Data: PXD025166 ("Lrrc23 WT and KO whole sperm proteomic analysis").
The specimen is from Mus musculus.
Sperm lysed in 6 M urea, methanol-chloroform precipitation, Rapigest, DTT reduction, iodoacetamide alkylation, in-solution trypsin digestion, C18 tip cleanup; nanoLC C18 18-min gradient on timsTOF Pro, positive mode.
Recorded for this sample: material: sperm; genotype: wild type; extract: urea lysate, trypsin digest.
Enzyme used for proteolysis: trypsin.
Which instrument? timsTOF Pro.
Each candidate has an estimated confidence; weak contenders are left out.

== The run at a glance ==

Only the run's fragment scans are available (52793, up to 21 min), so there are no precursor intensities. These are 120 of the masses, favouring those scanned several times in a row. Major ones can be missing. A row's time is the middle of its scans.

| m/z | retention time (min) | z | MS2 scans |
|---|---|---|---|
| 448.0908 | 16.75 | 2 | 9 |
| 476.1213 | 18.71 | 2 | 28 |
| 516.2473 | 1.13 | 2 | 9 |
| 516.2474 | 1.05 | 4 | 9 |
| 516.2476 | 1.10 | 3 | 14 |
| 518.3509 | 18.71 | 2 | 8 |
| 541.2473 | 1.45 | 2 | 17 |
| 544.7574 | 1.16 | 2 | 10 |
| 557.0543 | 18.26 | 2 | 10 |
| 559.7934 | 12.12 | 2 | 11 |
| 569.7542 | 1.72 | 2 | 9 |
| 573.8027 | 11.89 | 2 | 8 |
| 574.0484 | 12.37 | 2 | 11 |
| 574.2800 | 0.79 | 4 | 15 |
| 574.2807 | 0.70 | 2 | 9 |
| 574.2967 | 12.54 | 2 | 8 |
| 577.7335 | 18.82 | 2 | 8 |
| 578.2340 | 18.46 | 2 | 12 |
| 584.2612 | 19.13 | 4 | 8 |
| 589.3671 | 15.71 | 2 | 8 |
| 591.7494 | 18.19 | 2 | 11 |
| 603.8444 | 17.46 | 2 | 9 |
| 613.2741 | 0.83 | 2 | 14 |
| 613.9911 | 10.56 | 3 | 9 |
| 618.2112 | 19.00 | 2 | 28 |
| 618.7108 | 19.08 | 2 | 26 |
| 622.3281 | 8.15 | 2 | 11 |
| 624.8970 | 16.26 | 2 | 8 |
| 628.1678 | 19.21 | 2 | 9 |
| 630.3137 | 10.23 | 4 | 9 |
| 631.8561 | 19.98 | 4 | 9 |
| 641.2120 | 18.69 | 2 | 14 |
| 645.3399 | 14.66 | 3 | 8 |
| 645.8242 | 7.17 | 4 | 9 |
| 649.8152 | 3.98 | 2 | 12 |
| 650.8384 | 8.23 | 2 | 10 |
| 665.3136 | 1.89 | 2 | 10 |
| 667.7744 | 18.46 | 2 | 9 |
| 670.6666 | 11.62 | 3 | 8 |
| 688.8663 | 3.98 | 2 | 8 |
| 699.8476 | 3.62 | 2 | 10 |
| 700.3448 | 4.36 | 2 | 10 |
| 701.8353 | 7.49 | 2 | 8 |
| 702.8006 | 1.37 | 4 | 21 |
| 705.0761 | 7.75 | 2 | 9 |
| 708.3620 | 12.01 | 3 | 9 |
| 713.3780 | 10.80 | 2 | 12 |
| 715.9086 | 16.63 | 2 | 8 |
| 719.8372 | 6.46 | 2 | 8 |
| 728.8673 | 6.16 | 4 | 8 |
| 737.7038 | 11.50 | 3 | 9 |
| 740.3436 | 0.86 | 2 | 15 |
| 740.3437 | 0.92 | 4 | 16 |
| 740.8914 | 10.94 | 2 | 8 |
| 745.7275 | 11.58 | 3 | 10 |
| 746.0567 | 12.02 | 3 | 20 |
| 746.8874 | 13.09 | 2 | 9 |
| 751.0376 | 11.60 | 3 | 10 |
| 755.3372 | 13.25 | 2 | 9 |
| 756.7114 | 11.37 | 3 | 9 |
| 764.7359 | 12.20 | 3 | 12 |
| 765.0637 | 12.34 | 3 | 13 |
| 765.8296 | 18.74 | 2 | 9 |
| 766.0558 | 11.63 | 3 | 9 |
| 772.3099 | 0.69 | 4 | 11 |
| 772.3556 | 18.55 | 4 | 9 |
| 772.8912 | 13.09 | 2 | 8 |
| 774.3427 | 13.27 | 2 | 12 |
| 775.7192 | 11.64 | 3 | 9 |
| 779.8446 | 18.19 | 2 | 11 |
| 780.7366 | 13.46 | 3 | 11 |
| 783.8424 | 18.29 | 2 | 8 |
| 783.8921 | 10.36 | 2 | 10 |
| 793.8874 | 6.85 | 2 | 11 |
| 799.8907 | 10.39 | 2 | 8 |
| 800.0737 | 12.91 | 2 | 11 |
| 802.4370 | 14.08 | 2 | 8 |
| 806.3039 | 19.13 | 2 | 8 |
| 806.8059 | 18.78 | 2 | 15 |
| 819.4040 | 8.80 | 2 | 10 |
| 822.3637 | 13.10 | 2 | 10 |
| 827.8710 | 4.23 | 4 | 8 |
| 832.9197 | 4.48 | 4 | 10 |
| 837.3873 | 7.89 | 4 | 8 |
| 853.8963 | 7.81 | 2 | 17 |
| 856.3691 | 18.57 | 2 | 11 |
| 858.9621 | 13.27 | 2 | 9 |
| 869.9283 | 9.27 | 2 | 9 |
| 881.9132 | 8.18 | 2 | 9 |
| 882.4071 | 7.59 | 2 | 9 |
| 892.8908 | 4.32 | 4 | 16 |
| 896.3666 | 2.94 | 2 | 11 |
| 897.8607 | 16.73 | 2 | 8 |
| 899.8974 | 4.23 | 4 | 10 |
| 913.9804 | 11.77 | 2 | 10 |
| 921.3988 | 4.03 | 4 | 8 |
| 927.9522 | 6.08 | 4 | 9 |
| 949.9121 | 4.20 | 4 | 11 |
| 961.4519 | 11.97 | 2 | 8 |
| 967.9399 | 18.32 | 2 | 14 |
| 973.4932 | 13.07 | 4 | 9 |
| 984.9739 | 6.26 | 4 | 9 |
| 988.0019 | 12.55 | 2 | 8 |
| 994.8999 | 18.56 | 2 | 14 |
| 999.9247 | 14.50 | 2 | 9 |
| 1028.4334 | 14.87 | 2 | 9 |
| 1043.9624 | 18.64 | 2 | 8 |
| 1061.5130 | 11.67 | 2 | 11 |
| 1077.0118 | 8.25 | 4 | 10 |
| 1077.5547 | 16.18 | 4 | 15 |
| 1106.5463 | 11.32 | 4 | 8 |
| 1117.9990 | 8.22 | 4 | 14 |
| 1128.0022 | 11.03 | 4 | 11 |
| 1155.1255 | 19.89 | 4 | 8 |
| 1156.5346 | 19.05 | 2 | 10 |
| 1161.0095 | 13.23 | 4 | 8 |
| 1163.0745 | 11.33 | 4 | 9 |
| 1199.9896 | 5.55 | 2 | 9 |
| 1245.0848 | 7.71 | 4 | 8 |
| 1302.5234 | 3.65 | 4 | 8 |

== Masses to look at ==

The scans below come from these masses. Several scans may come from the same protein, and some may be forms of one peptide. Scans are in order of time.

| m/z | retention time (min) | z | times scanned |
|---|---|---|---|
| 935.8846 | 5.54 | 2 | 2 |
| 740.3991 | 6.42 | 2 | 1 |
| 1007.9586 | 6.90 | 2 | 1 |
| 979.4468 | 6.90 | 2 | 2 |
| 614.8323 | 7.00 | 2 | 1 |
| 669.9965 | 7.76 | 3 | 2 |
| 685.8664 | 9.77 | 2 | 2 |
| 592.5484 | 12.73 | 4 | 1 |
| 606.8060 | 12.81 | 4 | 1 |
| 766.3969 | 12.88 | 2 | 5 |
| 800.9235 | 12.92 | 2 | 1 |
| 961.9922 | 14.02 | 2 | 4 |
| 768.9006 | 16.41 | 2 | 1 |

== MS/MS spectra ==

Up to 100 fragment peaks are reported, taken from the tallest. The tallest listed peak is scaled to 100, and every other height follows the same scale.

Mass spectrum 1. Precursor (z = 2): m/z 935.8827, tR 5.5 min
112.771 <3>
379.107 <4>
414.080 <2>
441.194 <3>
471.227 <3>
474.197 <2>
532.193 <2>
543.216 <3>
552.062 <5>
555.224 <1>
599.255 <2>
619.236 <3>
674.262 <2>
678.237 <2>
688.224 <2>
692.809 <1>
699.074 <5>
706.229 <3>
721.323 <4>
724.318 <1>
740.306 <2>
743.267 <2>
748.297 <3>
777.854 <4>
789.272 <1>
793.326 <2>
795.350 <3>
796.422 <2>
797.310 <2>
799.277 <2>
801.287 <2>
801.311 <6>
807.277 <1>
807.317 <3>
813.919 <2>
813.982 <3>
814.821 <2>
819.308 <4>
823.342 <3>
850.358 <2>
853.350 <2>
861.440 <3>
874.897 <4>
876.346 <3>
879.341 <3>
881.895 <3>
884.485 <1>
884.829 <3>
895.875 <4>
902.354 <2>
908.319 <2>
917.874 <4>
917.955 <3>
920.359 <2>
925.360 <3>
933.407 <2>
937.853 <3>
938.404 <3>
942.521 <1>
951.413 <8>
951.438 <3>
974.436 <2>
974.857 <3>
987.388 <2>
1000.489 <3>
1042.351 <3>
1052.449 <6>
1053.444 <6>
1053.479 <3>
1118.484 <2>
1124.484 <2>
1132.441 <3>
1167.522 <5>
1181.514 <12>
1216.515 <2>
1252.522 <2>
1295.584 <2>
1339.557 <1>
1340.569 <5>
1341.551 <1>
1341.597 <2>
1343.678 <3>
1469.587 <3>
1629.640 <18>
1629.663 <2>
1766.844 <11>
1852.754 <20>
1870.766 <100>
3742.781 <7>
First choice: IEC(cam)ESAETTED(cam)C(cam)IEK, probability 0.35; alternatively IEC(cam)ESAETTEDC(cam)IE(cam)K, probability 0.35
The doubt is over which residue is modified.
Marked peaks (best match):
- 619.236: b5
- 721.323: y5
- 801.311: b7-H2O
- 814.821: y13++
- 819.308: b7
- 850.358: y6
- 879.341: y14++
- 902.354: b8-H2O
- 920.359: b8
- 933.407: y7-H2O
- 951.413: y7
- 1052.449: y8
- 1053.444: y8 isotope
- 1132.441: b10-H2O
- 1252.522: y10
- 1339.557: y11
- 1870.766: precursor

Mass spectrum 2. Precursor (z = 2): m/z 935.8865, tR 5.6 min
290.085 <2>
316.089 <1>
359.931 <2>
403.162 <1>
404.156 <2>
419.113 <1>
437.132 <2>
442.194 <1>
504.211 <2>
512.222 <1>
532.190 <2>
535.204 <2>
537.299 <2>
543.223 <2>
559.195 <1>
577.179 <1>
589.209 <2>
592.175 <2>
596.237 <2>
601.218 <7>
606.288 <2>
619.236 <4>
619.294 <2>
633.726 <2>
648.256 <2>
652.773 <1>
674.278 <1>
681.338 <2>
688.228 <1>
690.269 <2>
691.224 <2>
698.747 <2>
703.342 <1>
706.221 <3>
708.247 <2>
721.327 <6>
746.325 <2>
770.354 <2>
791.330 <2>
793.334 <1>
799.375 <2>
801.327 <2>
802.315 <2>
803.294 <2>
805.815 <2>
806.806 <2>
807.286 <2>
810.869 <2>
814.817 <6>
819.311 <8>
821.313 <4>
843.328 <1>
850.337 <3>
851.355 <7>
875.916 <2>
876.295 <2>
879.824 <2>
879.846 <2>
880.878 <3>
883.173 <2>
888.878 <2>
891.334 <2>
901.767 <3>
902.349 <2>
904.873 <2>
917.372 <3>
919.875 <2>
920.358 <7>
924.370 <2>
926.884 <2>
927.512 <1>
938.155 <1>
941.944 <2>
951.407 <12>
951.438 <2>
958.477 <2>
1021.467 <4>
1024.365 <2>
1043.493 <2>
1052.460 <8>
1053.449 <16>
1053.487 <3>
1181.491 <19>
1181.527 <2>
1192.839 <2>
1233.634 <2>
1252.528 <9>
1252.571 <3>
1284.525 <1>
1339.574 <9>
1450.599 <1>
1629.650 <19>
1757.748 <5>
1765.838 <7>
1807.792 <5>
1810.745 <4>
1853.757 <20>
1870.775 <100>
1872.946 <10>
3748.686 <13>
First choice: IEC(cam)ESAETTEDC(cam)IE(cam)K, probability 0.65
Marked peaks:
- 403.162: b3
- 601.218: b5-H2O
- 606.288: y4
- 619.236: b5
- 690.269: b6
- 721.327: y5
- 805.815: y13-H2O++
- 814.817: y13++
- 819.311: b7
- 902.349: b8-H2O
- 920.358: b8
- 926.884: precursor-H2O++
- 951.407: y7
- 1052.460: y8
- 1181.491: y9
- 1252.528: y10
- 1339.574: y11
- 1450.599: y12-H2O

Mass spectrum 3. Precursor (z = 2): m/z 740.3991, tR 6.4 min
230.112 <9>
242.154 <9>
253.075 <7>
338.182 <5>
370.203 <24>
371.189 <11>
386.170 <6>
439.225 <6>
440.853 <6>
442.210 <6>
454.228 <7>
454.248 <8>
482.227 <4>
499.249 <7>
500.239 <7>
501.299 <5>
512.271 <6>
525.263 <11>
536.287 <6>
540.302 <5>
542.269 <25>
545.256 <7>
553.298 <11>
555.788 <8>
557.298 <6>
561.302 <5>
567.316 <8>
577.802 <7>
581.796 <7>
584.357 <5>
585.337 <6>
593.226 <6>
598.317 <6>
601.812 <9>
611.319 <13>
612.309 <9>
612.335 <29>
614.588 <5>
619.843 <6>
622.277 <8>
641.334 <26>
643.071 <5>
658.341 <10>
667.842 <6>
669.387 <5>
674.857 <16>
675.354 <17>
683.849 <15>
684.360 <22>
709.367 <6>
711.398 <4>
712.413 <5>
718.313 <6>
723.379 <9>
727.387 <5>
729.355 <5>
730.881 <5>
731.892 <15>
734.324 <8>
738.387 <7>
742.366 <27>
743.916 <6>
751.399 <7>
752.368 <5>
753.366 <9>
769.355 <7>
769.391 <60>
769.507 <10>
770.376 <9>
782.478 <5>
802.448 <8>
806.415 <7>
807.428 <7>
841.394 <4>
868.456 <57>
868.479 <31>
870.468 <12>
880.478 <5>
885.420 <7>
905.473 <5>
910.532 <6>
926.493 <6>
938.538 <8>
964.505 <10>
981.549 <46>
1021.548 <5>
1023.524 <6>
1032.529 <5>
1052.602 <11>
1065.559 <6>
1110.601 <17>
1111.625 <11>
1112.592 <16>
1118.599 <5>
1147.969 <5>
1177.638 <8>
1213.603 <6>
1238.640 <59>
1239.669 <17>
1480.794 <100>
First choice: LQQELVQVTHER, probability 0.99
Marked peaks:
- 242.154: b2
- 338.182: VTH internal
- 370.203: b3
- 371.189: QEL internal
- 482.227: b4-NH3
- 499.249: b4
- 542.269: y4
- 555.788: y9++
- 611.319: y10-NH3++
- 612.335: b5
- 641.334: y5
- 674.857: y11-H2O++
- 675.354: y11-NH3++
- 683.849: y11++
- 711.398: b6
- 731.892: precursor-NH3++
- 751.399: y6-H2O
- 752.368: y6-NH3
- 769.391: y6
- 868.456: y7
- 910.532: a8
- 938.538: b8
- 964.505: y8-NH3
- 981.549: y8
- 1021.548: b9-H2O
- 1110.601: y9
- 1238.640: y10

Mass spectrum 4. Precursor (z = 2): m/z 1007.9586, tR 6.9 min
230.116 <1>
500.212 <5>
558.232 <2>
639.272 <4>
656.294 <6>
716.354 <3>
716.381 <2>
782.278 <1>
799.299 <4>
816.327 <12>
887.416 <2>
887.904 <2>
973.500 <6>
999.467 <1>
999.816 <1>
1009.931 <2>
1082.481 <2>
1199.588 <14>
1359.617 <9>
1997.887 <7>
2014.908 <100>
First choice: NQQEGVC(cam)PEGSID(cam)NSPVK, probability 0.35
Marked peaks:
- 500.212: b4
- 639.272: b6-NH3
- 656.294: b6
- 716.354: y6
- 799.299: b7-NH3
- 816.327: b7
- 973.500: y9
- 1199.588: y11
- 1359.617: y12
- 2014.908: precursor

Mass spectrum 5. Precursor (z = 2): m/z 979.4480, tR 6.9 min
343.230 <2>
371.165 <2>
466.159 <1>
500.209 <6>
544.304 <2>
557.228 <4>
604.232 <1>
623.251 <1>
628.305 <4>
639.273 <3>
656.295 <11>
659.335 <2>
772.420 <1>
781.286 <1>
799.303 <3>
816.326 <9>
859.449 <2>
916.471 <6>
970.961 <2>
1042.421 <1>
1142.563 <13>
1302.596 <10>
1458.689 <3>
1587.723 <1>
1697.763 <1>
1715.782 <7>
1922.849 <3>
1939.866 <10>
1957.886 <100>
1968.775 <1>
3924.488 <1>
First choice: NQQEGVC(cam)PEGSIDNSPVK, probability 0.99
Marked peaks:
- 343.230: y3
- 371.165: b3
- 500.209: b4
- 544.304: y5
- 557.228: b5
- 628.305: a6
- 639.273: b6-NH3
- 656.295: b6
- 659.335: y6
- 772.420: y7
- 799.303: b7-NH3
- 816.326: b7
- 859.449: y8
- 916.471: y9
- 1042.421: b9
- 1142.563: y11
- 1302.596: y12
- 1458.689: y14
- 1587.723: y15
- 1697.763: y16-H2O
- 1715.782: y16
- 1957.886: precursor

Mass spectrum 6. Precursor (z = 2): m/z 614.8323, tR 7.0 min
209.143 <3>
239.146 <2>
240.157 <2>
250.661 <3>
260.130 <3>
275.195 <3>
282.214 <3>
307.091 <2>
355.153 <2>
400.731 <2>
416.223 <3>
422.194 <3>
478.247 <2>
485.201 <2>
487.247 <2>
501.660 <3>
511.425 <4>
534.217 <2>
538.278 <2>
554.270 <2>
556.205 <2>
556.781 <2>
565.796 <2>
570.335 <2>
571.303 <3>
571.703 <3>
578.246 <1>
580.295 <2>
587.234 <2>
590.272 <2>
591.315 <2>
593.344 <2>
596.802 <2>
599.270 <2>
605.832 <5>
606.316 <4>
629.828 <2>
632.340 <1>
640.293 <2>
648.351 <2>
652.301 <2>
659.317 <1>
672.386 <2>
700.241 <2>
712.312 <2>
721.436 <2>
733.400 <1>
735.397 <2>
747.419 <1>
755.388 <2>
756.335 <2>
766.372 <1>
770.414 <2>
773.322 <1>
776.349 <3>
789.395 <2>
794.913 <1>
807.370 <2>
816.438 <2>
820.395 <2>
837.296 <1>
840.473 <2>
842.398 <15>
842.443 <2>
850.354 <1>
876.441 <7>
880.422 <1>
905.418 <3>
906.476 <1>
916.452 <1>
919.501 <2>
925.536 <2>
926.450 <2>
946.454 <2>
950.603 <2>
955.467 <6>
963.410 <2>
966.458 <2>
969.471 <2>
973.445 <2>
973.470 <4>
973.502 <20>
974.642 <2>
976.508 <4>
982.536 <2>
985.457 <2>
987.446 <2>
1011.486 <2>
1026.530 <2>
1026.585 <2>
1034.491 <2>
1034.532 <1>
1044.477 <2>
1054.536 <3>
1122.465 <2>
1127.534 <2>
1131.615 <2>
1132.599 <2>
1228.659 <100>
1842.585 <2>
First choice: VRPSGTEDIVR, probability 0.99
Marked peaks:
- 239.146: b2-NH3
- 478.247: b9++
- 487.247: y9++
- 556.781: y10-NH3++
- 605.832: precursor-H2O++
- 606.316: precursor-NH3++
- 789.395: y7
- 842.398: b8
- 876.441: y8
- 955.467: b9
- 973.502: y9
- 1054.536: b10
- 1228.659: precursor

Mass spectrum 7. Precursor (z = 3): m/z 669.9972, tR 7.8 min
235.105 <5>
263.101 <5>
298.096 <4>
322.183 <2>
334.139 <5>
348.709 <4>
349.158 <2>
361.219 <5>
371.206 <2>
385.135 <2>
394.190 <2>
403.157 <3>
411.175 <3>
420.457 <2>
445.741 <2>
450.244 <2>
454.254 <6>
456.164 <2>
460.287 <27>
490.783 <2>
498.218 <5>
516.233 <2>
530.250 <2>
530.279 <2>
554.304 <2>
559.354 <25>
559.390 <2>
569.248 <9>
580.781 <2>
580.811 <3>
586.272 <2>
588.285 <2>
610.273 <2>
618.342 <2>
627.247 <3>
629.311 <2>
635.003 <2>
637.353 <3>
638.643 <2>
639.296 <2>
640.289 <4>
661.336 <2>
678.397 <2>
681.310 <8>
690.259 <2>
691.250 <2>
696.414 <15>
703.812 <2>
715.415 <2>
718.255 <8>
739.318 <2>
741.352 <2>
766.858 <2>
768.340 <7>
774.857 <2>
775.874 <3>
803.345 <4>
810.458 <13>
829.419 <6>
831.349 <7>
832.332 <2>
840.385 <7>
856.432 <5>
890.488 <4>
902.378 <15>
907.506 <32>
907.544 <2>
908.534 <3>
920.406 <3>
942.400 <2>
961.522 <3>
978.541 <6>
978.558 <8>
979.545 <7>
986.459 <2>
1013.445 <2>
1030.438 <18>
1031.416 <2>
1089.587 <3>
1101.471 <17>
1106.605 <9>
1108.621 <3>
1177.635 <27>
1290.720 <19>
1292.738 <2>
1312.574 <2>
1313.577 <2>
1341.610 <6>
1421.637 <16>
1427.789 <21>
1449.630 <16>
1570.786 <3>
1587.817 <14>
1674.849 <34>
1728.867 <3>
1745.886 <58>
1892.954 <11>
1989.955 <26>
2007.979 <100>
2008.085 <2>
First choice: DFASC(cam)HLAQAPNHVVVSR, probability 0.99
Marked peaks:
- 235.105: a2
- 263.101: b2
- 298.096: C(cam)H internal
- 334.139: b3
- 348.709: y6++
- 361.219: y3
- 403.157: b4-H2O
- 445.741: y8-NH3++
- 450.244: HLAQ internal
- 454.254: y8++
- 456.164: ASC(cam)H internal
- 460.287: y4
- 559.354: y5
- 580.811: y11-NH3++
- 637.353: y12-NH3++
- 678.397: y6-H2O
- 696.414: y6
- 718.255: b6
- 774.857: b14++
- 803.345: a7
- 810.458: y7
- 829.419: y15-NH3++
- 831.349: b7
- 890.488: y8-NH3
- 902.378: b8
- 907.506: y8
- 961.522: y9-NH3
- 978.541: y9
- 979.545: y9 isotope
- 1030.438: b9
- 1089.587: y10-NH3
- 1101.471: b10
- 1106.605: y10
- 1177.635: y11
- 1290.720: y12
- 1312.574: b12
- 1313.577: b12 isotope
- 1421.637: a13
- 1427.789: y13
- 1449.630: b13
- 1570.786: y14-NH3
- 1587.817: y14
- 1674.849: y15
- 1728.867: y16-NH3
- 1745.886: y16
- 1892.954: y17
- 2007.979: precursor

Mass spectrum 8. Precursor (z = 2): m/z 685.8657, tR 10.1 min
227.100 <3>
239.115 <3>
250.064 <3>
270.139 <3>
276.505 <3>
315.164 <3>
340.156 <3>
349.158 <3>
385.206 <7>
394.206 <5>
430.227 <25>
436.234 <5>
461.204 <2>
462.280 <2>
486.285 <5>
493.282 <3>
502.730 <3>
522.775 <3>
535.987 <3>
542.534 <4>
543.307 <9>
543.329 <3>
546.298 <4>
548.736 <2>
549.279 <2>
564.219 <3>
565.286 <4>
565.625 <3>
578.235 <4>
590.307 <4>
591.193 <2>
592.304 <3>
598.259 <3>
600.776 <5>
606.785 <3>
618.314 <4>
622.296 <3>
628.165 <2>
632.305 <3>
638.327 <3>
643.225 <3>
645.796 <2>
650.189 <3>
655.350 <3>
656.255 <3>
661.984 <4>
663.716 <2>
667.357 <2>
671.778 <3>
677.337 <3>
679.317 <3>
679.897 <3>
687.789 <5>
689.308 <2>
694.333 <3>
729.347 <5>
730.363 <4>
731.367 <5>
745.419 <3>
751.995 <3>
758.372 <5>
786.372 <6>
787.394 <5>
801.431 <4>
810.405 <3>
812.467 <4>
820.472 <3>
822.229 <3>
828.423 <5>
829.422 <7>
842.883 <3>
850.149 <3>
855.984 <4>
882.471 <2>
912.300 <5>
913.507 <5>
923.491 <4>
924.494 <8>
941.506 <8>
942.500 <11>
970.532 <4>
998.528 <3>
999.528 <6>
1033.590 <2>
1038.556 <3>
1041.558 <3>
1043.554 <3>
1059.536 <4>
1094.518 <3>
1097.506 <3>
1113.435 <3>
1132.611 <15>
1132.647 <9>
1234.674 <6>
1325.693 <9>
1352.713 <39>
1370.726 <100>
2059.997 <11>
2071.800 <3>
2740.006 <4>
First choice: HTTIFEVLPE(cam)K, probability 0.70
Marked peaks:
- 239.115: b2
- 315.164: y2-H2O
- 340.156: b3
- 430.227: y3
- 543.307: y4
- 729.347: b6
- 810.405: b7-H2O
- 828.423: b7
- 913.507: a8
- 923.491: b8-H2O
- 941.506: b8
- 1038.556: b9
- 1132.611: y9
- 1370.726: precursor

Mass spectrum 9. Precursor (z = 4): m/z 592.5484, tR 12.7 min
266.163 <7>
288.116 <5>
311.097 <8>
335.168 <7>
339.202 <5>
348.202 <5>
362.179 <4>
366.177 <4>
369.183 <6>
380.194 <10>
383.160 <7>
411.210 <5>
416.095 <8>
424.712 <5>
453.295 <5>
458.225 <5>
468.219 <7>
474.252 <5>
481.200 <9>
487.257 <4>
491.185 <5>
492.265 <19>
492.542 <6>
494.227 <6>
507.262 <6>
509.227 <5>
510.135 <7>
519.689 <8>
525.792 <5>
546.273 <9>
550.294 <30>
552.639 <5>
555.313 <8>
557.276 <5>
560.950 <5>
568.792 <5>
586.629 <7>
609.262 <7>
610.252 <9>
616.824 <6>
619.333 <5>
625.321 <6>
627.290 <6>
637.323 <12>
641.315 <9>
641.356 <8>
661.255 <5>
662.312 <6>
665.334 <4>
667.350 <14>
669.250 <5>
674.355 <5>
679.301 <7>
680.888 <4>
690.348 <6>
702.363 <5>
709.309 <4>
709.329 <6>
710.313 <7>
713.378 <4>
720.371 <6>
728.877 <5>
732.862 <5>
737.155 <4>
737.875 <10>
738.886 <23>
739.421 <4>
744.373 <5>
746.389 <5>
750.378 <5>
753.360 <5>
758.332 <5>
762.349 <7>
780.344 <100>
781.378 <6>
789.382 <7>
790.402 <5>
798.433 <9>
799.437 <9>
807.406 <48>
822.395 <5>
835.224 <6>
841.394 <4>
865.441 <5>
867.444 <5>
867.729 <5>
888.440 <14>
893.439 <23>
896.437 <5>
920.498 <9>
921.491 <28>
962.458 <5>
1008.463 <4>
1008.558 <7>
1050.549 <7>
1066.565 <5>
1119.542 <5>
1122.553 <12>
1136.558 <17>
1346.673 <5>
First choice: AVEHLDDLPGALSELSDLHAHK, probability 0.90
Marked peaks:
- 339.202: LPGA internal
- 366.177: VEH internal
- 474.252: y4-H2O
- 481.200: HLDD internal
- 492.265: y4
- 550.294: b5
- 568.792: y10++
- 616.824: y11-NH3++
- 625.321: y11++
- 637.323: a6
- 665.334: b6
- 702.363: y6-H2O
- 720.371: y6
- 728.877: y14-H2O++
- 737.875: y14++
- 762.349: b7-H2O
- 780.344: b7
- 789.382: y7-H2O
- 807.406: y7
- 865.441: a8
- 893.439: b8
- 920.498: y8
- 1119.542: y10-NH3
- 1136.558: y10

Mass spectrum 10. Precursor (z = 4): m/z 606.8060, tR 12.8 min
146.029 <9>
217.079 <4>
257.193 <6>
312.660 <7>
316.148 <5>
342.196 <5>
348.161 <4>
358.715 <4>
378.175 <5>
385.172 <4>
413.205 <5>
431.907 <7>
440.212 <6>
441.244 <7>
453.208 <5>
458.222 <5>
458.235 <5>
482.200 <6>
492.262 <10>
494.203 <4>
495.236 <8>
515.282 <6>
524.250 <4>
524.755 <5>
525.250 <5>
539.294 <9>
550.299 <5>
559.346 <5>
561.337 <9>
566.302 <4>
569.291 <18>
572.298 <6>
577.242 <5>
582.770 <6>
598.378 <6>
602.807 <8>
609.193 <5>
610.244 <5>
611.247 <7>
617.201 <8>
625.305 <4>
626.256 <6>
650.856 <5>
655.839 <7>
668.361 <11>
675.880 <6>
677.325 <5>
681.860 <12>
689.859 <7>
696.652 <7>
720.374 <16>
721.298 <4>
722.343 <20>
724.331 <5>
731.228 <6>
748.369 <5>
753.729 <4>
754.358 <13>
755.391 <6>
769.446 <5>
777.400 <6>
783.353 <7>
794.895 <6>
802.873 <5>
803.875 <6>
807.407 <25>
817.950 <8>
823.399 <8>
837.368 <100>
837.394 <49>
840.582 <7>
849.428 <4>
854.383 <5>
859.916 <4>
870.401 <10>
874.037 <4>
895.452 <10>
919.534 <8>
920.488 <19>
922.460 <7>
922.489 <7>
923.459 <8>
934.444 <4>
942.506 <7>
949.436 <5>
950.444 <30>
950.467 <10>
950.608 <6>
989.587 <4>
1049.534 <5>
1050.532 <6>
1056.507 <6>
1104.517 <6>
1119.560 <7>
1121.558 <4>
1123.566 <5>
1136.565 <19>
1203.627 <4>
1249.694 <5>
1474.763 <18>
First choice: (cam)-AVEHLDDLPGALSELSDLHAHK, probability 0.30; alternatively AVEHLD(cam)DLPGALSELSDLHAHK, probability 0.25; alternatively AVEH(cam)LDDLPGALSELSDLHAHK, probability 0.10; alternatively AVE(cam)HLDDLPGALSELSDLHAHK, probability 0.05
The doubt is over which residue is modified.
Marked peaks (best match):
- 316.148: LSD internal
- 453.208: SDLH internal
- 492.262: y4
- 524.250: b9++
- 524.755: b9++ isotope
- 720.374: y6
- 722.343: b6
- 807.407: y7
- 837.368: b7
- 920.488: y8
- 922.460: a8
- 950.444: b8
- 1049.534: y9
- 1050.532: y9 isotope
- 1104.517: b10
- 1136.565: y10
- 1474.763: y14

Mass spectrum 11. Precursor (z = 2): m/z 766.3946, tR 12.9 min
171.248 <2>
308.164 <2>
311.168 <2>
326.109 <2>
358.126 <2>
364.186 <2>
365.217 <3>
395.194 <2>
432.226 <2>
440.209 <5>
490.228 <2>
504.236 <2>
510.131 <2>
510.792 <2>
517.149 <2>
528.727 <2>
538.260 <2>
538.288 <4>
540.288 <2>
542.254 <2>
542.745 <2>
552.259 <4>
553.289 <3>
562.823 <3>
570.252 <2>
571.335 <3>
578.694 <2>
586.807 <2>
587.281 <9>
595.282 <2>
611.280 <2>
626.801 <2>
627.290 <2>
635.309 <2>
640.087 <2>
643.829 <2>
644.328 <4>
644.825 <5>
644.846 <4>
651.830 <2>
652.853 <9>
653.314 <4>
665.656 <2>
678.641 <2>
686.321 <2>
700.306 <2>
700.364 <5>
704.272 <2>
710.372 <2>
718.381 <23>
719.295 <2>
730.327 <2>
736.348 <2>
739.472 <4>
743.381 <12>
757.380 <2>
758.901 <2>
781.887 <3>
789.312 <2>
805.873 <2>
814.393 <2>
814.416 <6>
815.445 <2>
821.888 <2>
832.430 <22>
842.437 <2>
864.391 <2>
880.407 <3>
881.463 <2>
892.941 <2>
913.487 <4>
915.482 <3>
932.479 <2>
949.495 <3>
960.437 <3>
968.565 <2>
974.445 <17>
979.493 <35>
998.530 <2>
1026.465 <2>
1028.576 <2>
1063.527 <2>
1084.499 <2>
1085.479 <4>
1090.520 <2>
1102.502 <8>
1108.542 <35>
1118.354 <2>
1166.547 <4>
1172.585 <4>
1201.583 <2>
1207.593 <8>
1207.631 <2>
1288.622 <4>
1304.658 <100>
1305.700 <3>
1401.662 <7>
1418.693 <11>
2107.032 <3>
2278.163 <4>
First choice: INPVEFNPEFVAR, probability 0.99
Marked peaks:
- 308.164: b3-NH3
- 311.168: NPV internal
- 440.209: NPVE internal
- 490.228: VEFN internal
- 553.289: b5
- 587.281: PVEFN internal
- 643.829: y11-H2O++
- 644.328: y11-NH3++
- 644.825: y11-NH3++ isotope
- 700.364: b6
- 718.381: y6
- 757.380: precursor-H2O++
- 814.416: b7
- 832.430: y7
- 979.493: y8
- 1090.520: y9-H2O
- 1108.542: y9
- 1207.593: y10
- 1304.658: y11
- 1401.662: y12-NH3
- 1418.693: y12

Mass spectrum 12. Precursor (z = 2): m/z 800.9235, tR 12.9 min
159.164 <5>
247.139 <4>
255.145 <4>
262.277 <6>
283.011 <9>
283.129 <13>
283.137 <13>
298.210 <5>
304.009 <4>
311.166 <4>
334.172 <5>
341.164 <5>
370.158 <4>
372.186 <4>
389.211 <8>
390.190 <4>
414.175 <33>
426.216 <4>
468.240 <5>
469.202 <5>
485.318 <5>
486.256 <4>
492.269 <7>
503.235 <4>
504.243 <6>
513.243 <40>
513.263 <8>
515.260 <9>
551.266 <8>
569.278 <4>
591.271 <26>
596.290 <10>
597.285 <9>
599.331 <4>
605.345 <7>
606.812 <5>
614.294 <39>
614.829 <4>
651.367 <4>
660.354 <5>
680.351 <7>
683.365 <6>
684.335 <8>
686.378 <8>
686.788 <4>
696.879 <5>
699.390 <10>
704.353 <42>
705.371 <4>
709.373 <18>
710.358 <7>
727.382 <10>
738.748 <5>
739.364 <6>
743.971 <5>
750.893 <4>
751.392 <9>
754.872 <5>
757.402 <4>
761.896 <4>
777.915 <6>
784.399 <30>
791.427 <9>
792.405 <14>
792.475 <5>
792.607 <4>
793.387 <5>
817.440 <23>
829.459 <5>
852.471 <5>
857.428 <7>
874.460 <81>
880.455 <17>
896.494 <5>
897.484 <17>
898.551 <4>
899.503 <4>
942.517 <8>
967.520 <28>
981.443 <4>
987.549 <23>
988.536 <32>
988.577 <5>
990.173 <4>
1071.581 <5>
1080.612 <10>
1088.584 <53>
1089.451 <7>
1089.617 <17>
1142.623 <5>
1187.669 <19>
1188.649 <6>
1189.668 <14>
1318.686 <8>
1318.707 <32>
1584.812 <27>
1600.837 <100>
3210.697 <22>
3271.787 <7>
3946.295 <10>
First choice: unknown

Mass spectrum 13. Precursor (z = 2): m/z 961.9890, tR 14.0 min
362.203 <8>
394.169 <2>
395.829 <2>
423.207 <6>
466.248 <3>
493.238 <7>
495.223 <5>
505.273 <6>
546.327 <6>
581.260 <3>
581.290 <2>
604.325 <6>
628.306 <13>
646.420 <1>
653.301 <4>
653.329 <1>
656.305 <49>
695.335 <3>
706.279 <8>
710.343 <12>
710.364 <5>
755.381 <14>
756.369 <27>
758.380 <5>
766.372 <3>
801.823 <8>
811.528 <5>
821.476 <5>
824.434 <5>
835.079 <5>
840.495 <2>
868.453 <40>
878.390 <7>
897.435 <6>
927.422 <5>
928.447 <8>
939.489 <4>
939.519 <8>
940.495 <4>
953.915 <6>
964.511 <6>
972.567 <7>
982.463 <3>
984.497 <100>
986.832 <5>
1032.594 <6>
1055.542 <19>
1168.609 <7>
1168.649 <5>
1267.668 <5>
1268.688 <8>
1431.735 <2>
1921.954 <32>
First choice: AGRASQPSLAGPGPQTSGQR, probability 0.60
Marked peaks:
- 755.381: b8
- 756.369: y7-NH3
- 868.453: b9
- 939.489: b10
- 940.495: b10 isotope
- 984.497: y10
- 1055.542: y11
- 1168.609: y12

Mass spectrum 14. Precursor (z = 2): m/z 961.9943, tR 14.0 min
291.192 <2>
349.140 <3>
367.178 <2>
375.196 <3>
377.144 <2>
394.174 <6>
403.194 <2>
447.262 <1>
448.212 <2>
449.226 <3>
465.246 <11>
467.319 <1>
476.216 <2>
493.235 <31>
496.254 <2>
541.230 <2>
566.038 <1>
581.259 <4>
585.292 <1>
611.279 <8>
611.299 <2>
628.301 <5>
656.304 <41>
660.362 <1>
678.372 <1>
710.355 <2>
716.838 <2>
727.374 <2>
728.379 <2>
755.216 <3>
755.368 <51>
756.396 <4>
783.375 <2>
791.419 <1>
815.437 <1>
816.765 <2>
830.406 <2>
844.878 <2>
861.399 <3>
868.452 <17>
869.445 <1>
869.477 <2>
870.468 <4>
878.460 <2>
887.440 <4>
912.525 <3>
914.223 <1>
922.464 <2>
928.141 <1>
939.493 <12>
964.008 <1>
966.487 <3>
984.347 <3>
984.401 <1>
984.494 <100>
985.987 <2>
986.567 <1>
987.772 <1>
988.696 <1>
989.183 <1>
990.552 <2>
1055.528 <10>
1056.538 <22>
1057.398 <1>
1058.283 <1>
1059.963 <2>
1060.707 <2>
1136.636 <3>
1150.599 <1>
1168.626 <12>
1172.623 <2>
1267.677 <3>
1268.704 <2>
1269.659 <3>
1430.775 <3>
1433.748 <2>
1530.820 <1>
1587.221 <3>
First choice: AGRASQPSLAGPGPQTSGQR, probability 0.90
Marked peaks:
- 755.368: b8
- 830.406: y8
- 868.452: b9
- 922.464: b10-NH3
- 939.493: b10
- 966.487: y10-H2O
- 984.494: y10
- 1055.528: y11
- 1150.599: b13
- 1168.626: y12

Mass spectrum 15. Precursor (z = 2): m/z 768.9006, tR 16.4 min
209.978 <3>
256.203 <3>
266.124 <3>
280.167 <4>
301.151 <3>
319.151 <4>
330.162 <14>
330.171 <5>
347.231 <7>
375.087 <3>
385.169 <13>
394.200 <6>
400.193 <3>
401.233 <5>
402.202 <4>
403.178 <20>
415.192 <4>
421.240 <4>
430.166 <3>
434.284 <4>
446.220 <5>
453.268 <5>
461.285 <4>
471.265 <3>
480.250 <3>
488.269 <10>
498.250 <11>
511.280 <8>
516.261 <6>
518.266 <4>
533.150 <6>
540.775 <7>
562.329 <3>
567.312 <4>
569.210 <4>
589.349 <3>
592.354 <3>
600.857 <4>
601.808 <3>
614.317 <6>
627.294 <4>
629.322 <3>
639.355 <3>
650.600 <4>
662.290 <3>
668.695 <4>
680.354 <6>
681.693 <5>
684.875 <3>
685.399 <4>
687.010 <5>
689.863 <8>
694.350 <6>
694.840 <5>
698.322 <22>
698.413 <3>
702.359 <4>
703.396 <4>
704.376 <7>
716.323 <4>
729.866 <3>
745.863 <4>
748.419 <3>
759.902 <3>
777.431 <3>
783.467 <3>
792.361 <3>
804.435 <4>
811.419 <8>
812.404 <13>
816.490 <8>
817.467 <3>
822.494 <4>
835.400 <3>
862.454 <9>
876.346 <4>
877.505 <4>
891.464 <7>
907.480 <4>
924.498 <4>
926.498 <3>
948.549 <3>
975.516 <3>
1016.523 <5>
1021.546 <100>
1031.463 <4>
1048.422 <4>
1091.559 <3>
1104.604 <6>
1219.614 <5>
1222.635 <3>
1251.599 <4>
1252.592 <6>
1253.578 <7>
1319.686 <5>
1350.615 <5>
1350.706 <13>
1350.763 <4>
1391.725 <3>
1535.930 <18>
First choice: SVSELPILHQDWL, probability 0.99
Marked peaks:
- 385.169: b4-H2O
- 403.178: b4
- 415.192: y3-H2O
- 453.268: ELPI internal
- 461.285: PILH internal
- 488.269: a5
- 498.250: b5-H2O
- 511.280: y8++
- 516.261: b5
- 589.349: PILHQ internal
- 601.808: b11-NH3++
- 694.350: b12-H2O++
- 694.840: b12-NH3++
- 698.322: y5
- 704.376: PILHQD internal
- 759.902: precursor-H2O++
- 811.419: y6
- 907.480: y7-NH3
- 924.498: y7
- 1021.546: y8
- 1104.604: b10
- 1219.614: b11
- 1350.706: y11

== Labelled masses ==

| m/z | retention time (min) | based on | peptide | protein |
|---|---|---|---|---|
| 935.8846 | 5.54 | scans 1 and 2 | IEC(cam)ESAETTEDC(cam)IE(cam)K (uncertain) | Tf, if the peptide is right |
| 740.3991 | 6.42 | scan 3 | LQQELVQVTHER | Ccdc40 |
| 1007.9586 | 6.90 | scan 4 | NQQEGVC(cam)PEGSID(cam)NSPVK (only a guess) | Tf, if the peptide is right |
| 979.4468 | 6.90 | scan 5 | NQQEGVC(cam)PEGSIDNSPVK | Tf |
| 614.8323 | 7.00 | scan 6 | VRPSGTEDIVR | Pgm3 |
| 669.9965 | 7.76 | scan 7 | DFASC(cam)HLAQAPNHVVVSR | Tf |
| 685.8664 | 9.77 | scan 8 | HTTIFEVLPE(cam)K (uncertain) | Tf, if the peptide is right |
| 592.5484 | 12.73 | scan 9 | AVEHLDDLPGALSELSDLHAHK | HBA of Bos taurus (or a close relative), a contaminant |
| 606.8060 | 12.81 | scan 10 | (cam)-AVEHLDDLPGALSELSDLHAHK (only a guess) | HBA of Bos taurus (or a close relative), a contaminant, if the peptide is right |
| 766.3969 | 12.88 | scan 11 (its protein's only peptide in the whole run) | INPVEFNPEFVAR | Trmt112 (rests on one peptide) |
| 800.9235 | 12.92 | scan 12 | unknown | - |
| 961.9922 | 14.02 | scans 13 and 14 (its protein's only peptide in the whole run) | AGRASQPSLAGPGPQTSGQR | Uncharacterized protein (Q3U0L7) (rests on one peptide) |
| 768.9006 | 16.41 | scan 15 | SVSELPILHQDWL | - |

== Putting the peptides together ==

- Scans 5 and 7: 2 peptides of Serotransferrin (Tf, Q921I1). These scans cover residues 344-361 and 593-610 of its 697 residues. Scans 1, 2, 4 and 8 may belong here too.